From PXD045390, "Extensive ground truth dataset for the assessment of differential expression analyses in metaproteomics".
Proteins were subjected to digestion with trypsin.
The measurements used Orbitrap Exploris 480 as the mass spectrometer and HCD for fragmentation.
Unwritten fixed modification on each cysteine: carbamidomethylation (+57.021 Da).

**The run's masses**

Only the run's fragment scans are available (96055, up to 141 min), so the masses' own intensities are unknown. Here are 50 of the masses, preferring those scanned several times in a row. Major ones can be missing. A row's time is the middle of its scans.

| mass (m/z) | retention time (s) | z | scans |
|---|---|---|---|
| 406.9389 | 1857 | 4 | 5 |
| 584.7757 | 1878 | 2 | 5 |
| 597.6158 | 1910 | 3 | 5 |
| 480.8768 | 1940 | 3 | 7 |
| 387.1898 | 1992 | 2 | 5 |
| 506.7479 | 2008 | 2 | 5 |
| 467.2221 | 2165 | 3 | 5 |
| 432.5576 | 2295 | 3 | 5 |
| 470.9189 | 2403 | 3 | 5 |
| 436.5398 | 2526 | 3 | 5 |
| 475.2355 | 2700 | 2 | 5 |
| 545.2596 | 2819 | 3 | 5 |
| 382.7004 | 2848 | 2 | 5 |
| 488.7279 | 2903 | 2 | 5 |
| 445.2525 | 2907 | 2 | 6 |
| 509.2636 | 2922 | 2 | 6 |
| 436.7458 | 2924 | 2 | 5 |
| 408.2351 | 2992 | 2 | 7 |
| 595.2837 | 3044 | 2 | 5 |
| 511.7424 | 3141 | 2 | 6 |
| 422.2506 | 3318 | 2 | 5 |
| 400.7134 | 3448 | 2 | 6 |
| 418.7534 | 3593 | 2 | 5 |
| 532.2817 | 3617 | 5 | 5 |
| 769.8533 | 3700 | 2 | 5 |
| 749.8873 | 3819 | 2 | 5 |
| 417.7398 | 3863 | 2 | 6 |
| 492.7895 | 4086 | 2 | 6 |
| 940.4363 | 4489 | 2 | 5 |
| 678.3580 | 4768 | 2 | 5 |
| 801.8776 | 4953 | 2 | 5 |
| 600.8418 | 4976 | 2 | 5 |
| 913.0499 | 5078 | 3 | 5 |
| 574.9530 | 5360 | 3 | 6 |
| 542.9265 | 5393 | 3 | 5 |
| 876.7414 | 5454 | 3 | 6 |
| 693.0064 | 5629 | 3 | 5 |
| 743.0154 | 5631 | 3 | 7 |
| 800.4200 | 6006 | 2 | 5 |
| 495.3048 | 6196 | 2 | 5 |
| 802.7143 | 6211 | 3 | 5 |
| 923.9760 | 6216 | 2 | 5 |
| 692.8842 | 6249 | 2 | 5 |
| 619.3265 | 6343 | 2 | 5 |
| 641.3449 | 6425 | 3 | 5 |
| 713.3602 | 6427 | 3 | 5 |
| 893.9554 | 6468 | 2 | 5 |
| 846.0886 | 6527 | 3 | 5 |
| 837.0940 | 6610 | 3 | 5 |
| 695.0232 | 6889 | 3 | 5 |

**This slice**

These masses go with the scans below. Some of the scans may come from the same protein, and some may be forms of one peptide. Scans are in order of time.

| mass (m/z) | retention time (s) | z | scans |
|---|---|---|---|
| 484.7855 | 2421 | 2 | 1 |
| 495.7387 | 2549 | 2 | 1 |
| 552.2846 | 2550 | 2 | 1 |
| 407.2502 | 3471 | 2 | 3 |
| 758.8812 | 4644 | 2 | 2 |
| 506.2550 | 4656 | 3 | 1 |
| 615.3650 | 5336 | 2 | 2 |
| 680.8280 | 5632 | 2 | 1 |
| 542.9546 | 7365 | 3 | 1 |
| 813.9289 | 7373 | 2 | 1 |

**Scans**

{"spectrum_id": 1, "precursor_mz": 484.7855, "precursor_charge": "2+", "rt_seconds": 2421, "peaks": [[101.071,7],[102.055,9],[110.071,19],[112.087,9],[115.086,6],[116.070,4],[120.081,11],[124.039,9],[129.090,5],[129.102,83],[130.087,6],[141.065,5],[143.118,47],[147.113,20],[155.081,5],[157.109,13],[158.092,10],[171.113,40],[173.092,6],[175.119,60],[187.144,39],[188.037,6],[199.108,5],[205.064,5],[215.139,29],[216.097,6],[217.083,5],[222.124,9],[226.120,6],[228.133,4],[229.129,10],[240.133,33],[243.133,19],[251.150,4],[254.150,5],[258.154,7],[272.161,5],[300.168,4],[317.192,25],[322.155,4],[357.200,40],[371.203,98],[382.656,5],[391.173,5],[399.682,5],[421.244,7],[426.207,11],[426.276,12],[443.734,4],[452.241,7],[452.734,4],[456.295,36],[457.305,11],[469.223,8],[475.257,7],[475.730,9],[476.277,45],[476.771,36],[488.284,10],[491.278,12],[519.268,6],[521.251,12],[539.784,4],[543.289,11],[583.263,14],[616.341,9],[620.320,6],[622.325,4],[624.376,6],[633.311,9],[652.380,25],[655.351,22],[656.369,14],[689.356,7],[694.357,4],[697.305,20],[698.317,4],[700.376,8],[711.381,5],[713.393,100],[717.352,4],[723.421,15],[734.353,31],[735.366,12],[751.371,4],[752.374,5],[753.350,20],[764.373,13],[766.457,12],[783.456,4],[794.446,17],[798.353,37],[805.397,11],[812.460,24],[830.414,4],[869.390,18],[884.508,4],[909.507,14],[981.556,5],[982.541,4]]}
Leading candidate: RGVIPEAAR
P(correct): 0.99
Peak identities:
- 102.055: imm E
- 112.087: imm R-NH3
- 157.109: y1-H2O
- 158.092: y1-NH3
- 175.119: y1
- 229.129: y2-NH3
- 300.168: y3-NH3
- 317.192: y3
- 426.276: b4
- 476.277: p-NH3 2+
- 543.289: y5
- 652.380: b6
- 656.369: y6
- 723.421: b7
- 766.457: a8
- 794.446: b8
- 812.460: y8
Likely co-fragmented peptide: VATNNFM[Oxidation]R (2+, m/z 484.73): b2 171.113, b3 272.161, y2 322.155, y3 469.223, y4 583.263, y5 697.305, y6 798.353, y7 869.390

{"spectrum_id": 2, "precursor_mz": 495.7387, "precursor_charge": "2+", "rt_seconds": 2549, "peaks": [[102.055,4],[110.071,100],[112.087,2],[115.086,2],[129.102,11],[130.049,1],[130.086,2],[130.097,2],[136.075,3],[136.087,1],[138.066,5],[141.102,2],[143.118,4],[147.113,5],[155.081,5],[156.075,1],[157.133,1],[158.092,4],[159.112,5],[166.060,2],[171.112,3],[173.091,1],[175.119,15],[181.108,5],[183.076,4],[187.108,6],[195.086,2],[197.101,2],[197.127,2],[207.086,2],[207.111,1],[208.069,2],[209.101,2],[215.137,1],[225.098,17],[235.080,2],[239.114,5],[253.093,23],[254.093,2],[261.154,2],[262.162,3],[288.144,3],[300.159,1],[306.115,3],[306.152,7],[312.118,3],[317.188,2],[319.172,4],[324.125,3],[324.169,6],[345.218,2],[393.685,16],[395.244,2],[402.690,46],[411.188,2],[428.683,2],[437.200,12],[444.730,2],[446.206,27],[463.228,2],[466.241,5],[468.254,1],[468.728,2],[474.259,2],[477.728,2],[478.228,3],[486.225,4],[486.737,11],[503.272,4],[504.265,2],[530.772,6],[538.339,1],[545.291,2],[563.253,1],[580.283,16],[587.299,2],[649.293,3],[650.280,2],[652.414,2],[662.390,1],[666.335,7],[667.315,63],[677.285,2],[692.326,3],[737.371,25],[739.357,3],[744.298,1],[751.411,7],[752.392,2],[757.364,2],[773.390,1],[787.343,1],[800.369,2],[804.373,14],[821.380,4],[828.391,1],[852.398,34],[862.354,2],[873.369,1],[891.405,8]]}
Leading candidate: VSHSNFGSR
P(correct): 0.99
Peak identities:
- 110.071: imm H
- 112.087: imm R-NH3
- 158.092: y1-NH3
- 159.112: a2
- 175.119: y1
- 187.108: b2
- 197.101: internal-SH-CO
- 207.086: internal-SH-H2O
- 225.098: internal-SH
- 306.152: b3-H2O
- 319.172: y3
- 324.169: b3
- 393.685: y7-H2O 2+
- 402.690: y7 2+
- 437.200: y8-H2O 2+
- 446.206: y8 2+
- 466.241: y4
- 486.737: p-H2O 2+
- 563.253: y5-NH3
- 580.283: y5
- 667.315: y6
- 787.343: y7-NH3
- 804.373: y7
- 891.405: y8

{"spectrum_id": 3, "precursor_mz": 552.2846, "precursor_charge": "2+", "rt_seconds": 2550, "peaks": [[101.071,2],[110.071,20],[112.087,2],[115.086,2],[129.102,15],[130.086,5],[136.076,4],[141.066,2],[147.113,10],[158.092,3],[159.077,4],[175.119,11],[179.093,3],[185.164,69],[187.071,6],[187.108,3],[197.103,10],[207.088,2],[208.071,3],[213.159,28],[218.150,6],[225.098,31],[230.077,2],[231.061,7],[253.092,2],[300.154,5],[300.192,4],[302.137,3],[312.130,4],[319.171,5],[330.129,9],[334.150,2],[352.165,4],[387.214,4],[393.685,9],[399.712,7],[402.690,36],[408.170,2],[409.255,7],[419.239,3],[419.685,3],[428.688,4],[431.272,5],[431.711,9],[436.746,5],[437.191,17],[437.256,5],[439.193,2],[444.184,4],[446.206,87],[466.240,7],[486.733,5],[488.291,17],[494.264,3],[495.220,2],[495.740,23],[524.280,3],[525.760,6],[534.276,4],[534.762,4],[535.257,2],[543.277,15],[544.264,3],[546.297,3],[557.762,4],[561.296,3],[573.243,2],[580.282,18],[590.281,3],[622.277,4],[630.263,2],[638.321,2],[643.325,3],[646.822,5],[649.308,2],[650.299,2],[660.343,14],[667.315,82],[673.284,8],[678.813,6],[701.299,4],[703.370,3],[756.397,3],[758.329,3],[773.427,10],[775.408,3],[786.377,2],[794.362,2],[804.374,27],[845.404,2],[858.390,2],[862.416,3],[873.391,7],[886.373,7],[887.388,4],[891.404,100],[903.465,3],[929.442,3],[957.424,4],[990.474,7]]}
Against scan 2, the neutral mass is about 113.09 Da heavier. Recurring here: scan 2's y3, y4, y5, y6, y7, y7 2+, y8 and y8 2+. Moved by the same mass: scan 2's b2 to 300.192 (b3 here).
Leading candidate: LVSHSNFGSR
P(correct): 0.99
Peak identities:
- 110.071: imm H
- 112.087: imm R-NH3
- 158.092: y1-NH3
- 175.119: y1
- 185.164: a2
- 187.108: internal-VS
- 197.103: internal-SH-CO
- 207.088: internal-SH-H2O
- 213.159: b2
- 225.098: internal-SH
- 300.192: b3
- 312.130: internal-SHS
- 319.171: y3
- 393.685: y7-H2O 2+
- 402.690: y7 2+
- 419.239: b4-H2O
- 446.206: y8 2+
- 466.240: y4
- 486.733: y9-H2O 2+
- 495.740: y9 2+
- 524.280: b5
- 543.277: p-H2O 2+
- 580.282: y5
- 638.321: b6
- 649.308: y6-H2O
- 667.315: y6
- 804.374: y7
- 873.391: y8-H2O
- 891.404: y8
- 929.442: b9
- 990.474: y9

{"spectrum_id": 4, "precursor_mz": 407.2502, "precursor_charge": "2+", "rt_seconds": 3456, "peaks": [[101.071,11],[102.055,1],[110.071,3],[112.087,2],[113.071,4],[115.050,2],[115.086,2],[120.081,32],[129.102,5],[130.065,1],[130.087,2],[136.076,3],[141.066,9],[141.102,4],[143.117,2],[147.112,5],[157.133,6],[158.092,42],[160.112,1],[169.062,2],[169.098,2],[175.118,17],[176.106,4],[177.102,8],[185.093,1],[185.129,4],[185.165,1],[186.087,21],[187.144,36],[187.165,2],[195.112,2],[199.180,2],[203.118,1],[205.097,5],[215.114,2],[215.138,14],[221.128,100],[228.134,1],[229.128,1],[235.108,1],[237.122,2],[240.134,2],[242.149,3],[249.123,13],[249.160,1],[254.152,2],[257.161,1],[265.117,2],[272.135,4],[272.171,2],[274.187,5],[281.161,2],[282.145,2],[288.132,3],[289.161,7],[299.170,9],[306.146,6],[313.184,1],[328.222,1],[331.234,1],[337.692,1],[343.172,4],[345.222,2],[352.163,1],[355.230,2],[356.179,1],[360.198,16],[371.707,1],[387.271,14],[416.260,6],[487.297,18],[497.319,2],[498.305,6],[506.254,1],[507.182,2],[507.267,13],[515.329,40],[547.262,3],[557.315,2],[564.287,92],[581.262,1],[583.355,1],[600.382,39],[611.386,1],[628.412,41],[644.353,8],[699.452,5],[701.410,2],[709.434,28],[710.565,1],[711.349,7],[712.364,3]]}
Leading candidate: NALQLVR
P(correct): 0.99
Peak identities:
- 101.071: imm Q
- 112.087: imm R-NH3
- 158.092: a2
- 169.062: b2-NH3
- 175.118: y1
- 186.087: b2
- 257.161: y2-NH3
- 274.187: y2
- 281.161: b3-H2O
- 282.145: b3-NH3
- 299.170: b3
- 313.184: internal-ALQ
- 387.271: y3
- 497.319: y4-H2O
- 498.305: y4-NH3
- 515.329: y4
- 611.386: y5-NH3
- 628.412: y5
- 699.452: y6

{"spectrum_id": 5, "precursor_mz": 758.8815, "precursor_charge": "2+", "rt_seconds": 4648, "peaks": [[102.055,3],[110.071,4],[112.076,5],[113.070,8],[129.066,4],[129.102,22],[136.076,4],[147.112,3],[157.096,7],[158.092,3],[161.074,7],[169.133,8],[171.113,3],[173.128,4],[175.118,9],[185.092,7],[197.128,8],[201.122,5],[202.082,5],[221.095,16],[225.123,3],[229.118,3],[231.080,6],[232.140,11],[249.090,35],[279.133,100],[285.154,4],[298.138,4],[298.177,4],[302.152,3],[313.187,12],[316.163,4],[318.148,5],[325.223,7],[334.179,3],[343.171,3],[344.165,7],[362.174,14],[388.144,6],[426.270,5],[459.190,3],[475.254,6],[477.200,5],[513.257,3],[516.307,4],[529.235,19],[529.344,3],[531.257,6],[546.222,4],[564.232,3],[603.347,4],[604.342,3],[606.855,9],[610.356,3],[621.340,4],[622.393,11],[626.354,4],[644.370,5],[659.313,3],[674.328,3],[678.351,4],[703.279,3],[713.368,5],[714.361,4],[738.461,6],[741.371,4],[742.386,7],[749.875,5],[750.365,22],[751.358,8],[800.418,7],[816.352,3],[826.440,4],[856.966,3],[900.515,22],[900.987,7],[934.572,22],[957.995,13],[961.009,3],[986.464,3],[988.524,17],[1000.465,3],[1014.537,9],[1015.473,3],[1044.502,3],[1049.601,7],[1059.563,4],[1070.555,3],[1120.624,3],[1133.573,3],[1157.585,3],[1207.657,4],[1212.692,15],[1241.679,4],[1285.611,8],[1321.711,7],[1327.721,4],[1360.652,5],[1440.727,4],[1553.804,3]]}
Leading candidate: RGEADALICGLEGR
P(correct): 0.99
Peak identities:
- 102.055: imm E
- 158.092: y1-NH3
- 175.118: y1
- 232.140: y2
- 343.171: b3
- 529.235: b5
- 749.875: p-H2O 2+
- 750.365: p-NH3 2+
- 826.440: b8
- 986.464: b9
- 988.524: y9
- 1285.611: b12
- 1360.652: y13

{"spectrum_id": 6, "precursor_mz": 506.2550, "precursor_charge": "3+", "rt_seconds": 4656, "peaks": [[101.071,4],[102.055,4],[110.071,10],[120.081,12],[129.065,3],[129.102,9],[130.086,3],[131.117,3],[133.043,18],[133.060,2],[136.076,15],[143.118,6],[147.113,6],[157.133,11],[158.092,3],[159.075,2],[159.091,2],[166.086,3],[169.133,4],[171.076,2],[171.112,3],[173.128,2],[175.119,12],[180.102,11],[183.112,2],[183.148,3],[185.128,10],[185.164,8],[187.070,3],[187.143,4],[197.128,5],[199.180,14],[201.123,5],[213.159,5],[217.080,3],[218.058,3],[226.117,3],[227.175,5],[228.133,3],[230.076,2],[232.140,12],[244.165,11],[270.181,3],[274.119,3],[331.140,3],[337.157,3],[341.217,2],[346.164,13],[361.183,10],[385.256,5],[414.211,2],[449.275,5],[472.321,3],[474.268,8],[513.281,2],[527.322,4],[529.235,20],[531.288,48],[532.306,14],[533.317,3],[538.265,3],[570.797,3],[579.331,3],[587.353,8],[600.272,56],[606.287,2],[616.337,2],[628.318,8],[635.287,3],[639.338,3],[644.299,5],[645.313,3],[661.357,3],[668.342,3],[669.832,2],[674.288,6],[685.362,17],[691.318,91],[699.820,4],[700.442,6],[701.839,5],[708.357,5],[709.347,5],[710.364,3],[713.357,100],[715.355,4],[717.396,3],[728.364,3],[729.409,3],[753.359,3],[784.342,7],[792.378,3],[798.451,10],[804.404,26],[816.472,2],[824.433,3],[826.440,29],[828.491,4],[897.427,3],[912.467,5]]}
Same neutral mass as scan 5, at another charge and at about the same time. The peaks in common include that scan's b5, b8, y1 and y2.
Leading candidate: RGEADALICGLEGR
P(correct): 0.99
Peak identities:
- 102.055: imm E
- 133.043: imm C(cam)
- 143.118: internal-GL-CO
- 157.133: internal-AL-CO
- 158.092: y1-NH3
- 159.075: internal-GE-CO
- 171.112: internal-GL
- 175.119: y1
- 185.128: internal-AL
- 187.070: internal-GE
- 199.180: internal-LI-CO
- 218.058: internal-CG
- 227.175: internal-LI
- 232.140: y2
- 274.119: internal-IC
- 337.157: y6-H2O 2+
- 346.164: y6 2+
- 361.183: y3
- 414.211: b4
- 474.268: y4
- 513.281: y5-H2O
- 529.235: b5
- 531.288: y5
- 600.272: b6
- 674.288: y6-NH3
- 685.362: a7
- 691.318: y6
- 713.357: b7
- 798.451: a8
- 804.404: y7
- 826.440: b8

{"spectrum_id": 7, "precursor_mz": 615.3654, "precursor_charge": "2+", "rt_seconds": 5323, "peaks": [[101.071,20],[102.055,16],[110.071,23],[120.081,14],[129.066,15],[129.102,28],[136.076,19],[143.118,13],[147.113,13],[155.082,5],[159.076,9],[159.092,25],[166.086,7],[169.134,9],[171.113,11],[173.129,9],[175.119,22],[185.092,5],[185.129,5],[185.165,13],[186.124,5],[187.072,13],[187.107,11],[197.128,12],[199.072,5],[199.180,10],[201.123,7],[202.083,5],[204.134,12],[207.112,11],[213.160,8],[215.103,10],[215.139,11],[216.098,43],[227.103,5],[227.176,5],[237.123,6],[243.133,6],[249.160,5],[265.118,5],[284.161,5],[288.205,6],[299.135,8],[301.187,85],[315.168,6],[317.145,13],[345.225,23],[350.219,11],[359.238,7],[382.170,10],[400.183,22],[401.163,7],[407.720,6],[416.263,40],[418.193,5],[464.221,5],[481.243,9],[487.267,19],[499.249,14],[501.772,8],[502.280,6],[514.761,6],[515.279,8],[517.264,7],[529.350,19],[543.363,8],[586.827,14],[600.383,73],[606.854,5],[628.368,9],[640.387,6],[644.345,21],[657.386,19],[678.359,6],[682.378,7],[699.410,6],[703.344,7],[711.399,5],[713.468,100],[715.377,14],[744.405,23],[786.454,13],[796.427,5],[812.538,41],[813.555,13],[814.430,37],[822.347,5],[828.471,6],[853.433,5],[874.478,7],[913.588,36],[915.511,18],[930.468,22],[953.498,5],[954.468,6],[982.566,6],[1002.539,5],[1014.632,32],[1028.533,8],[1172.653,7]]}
Leading candidate: TNTTVIGALALR
P(correct): 0.99
Peak identities:
- 175.119: y1
- 199.072: b2-NH3
- 216.098: b2
- 288.205: y2
- 299.135: b3-H2O
- 317.145: b3
- 359.238: y3
- 400.183: b4-H2O
- 401.163: b4-NH3
- 418.193: b4
- 499.249: b5-H2O
- 517.264: b5
- 543.363: y5
- 600.383: y6
- 606.854: p-NH3 2+
- 713.468: y7
- 812.538: y8
- 913.588: y9
- 1014.632: y10
Likely co-fragmented peptide: VAKDTIADVDASGLWPGK (3+, m/z 614.99): y1 147.113, b2 171.113, y2 204.134, y3 301.187, y4 487.267, b6 628.368, y7 744.405, b8 814.430, y9 930.468, b10 1028.533

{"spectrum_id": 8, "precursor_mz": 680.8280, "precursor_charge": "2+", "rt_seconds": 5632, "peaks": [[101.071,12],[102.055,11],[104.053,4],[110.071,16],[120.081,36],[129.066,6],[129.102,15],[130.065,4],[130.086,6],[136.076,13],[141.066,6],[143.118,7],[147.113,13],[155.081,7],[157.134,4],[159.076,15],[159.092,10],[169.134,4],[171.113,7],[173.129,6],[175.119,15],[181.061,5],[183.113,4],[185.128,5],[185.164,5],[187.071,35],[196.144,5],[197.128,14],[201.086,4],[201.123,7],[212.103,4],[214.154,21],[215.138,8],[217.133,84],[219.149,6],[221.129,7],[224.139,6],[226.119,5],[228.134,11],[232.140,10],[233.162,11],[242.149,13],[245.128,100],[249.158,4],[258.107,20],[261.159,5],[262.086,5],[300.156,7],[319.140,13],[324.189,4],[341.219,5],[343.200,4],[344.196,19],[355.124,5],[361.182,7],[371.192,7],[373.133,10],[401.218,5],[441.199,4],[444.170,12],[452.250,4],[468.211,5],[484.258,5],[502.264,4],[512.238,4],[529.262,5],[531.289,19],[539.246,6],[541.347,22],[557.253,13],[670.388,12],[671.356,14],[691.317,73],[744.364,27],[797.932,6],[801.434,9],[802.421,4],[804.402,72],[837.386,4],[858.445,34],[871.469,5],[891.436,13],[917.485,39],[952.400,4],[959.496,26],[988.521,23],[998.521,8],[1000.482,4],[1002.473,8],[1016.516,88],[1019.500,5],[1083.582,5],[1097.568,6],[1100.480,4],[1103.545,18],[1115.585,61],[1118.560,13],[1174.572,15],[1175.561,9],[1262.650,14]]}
Compared with scan 6, the neutral mass is about 156.10 Da lighter. Shared peaks include scan 6's y1, y2, y3, y5, y6 and y7. Moved by the same mass: scan 6's b4 to 258.107 (b3 here), b5 to 373.133 (b4 here), b6 to 444.170 (b5 here), b7 to 557.253 (b6 here).
Leading candidate: GEADALICGLEGR
P(correct): 0.99
Peak identities:
- 102.055: imm E
- 159.076: a2
- 175.119: y1
- 187.071: b2
- 232.140: y2
- 258.107: b3
- 300.156: internal-DAL
- 355.124: b4-H2O
- 361.182: y3
- 371.192: internal-ADAL
- 373.133: b4
- 444.170: b5
- 529.262: a6
- 531.289: y5
- 539.246: b6-H2O
- 557.253: b6
- 691.317: y6
- 804.402: y7
- 917.485: y8
- 988.521: y9
- 1000.482: b10
- 1103.545: y10
- 1174.572: y11

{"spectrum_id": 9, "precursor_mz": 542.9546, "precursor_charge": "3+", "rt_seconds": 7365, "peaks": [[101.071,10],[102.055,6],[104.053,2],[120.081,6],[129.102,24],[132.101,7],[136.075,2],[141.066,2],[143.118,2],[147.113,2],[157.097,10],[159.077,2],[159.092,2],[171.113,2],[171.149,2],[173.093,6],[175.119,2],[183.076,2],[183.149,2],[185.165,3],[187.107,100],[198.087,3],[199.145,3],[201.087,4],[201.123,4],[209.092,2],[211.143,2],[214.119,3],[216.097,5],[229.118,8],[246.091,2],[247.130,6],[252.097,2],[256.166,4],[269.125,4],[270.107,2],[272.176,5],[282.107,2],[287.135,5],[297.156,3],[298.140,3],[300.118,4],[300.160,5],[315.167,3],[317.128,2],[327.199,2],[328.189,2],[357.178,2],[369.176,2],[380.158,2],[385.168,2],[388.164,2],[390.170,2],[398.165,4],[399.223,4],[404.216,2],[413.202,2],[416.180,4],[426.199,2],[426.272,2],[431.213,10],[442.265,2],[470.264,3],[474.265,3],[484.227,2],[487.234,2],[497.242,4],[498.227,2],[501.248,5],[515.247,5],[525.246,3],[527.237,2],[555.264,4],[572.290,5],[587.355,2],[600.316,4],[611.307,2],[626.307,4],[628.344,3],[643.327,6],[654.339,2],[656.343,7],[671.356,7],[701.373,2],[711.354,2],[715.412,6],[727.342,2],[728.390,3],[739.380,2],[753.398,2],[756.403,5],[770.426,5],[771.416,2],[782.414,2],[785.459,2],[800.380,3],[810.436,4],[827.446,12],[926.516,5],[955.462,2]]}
Leading candidate: GVVNMAALAVVEASQPA
P(correct): 0.99
Peak identities:
- 101.071: imm Q
- 102.055: imm E
- 104.053: imm M
- 129.102: a2
- 141.066: internal-AS-H2O
- 143.118: internal-AV-CO
- 157.097: b2
- 159.077: internal-AS
- 171.113: internal-AV
- 171.149: internal-VV-CO
- 173.093: internal-EA-CO
- 183.076: internal-EA-H2O
- 187.107: y2
- 198.087: internal-SQ-H2O
- 199.145: internal-VV
- 201.087: internal-EA
- 201.123: internal-VE-CO
- 214.119: internal-VN
- 216.097: internal-SQ
- 229.118: internal-VE
- 246.091: internal-NM
- 256.166: b3
- 269.125: internal-ASQ-H2O
- 287.135: internal-ASQ
- 297.156: y3-H2O
- 298.140: y3-NH3
- 315.167: y3
- 317.128: internal-NMA
- 328.189: internal-VVE
- 385.168: y4-NH3
- 388.164: internal-NMAA
- 399.223: internal-AVVE
- 416.180: internal-EASQ
- 484.227: b5-NH3
- 501.248: b5
- 555.264: b6-NH3
- 572.290: b6
- 626.307: b7-NH3
- 643.327: b7
- 739.380: b8-NH3
- 756.403: b8
- 782.414: y8-H2O
- 827.446: b9
- 926.516: b10

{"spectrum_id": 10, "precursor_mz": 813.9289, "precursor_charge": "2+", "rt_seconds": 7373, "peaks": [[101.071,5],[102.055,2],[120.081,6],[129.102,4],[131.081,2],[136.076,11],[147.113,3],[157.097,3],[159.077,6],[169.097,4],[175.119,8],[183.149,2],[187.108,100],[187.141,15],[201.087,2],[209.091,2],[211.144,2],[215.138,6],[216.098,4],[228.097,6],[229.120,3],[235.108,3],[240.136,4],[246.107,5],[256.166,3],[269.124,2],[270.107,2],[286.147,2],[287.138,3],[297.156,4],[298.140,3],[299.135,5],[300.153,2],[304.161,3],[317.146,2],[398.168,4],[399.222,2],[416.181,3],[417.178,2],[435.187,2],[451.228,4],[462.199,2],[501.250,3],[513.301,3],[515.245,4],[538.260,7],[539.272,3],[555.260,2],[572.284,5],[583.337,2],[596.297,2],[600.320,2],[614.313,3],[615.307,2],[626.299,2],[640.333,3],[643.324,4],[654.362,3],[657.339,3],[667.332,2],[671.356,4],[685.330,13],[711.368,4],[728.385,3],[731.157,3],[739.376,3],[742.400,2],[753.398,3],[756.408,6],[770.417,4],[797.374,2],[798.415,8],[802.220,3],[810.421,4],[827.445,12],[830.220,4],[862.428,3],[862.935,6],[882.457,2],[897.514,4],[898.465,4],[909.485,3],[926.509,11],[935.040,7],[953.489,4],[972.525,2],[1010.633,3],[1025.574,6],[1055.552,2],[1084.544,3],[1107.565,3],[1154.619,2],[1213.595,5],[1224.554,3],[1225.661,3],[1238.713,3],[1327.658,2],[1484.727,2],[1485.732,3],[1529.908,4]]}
Same neutral mass as scan 9, in a different charge state and at about the same time. Recurring here: scan 9's b3, b5, b6, b7, b8, b9, b10 and y2.
Leading candidate: GVVNMAALAVVEASQPA
P(correct): 0.99
Peak identities:
- 101.071: imm Q
- 102.055: imm E
- 129.102: a2
- 157.097: b2
- 169.097: y2-H2O
- 187.108: y2
- 256.166: b3
- 269.124: internal-ASQ-H2O
- 287.138: internal-ASQ
- 297.156: y3-H2O
- 298.140: y3-NH3
- 300.153: internal-VEA
- 399.222: internal-AVVE
- 501.250: b5
- 555.260: b6-NH3
- 572.284: b6
- 626.299: b7-NH3
- 643.324: b7
- 739.376: b8-NH3
- 756.408: b8
- 810.421: b9-NH3
- 827.445: b9
- 909.485: b10-NH3
- 926.509: b10
- 1025.574: b11
- 1154.619: b12
- 1225.661: b13
Likely co-fragmented peptide: TGSAYYAPAASAIEMAESYLKDK (3+, m/z 813.06): y1 147.113, b2 159.077, b3 246.107, b4 317.146, y7 882.457, y8 953.489, y13 1484.727

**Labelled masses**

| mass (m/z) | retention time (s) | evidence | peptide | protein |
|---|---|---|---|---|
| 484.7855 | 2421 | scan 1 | RGVIPEAAR | dme |
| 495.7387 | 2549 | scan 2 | VSHSNFGSR | dme |
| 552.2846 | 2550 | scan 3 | LVSHSNFGSR | dme |
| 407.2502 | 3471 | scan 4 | NALQLVR | dme |
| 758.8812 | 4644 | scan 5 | RGEADALICGLEGR | dme |
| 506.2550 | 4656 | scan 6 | RGEADALICGLEGR | dme |
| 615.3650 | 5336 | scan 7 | TNTTVIGALALR | dme |
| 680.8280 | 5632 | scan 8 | GEADALICGLEGR | dme |
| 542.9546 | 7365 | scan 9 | GVVNMAALAVVEASQPA | dme |
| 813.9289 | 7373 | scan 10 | GVVNMAALAVVEASQPA | dme |

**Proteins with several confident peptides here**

- Scans 1, 2, 3, 4, 5, 6, 7, 8, 9 and 10: 8 peptides of NADP-dependent malic enzyme (dme, Q1MFW3, Rhizobium johnstonii). These scans cover residues 534-542, 547-572, 644-653, 663-669 and 754-770 of its 770 residues.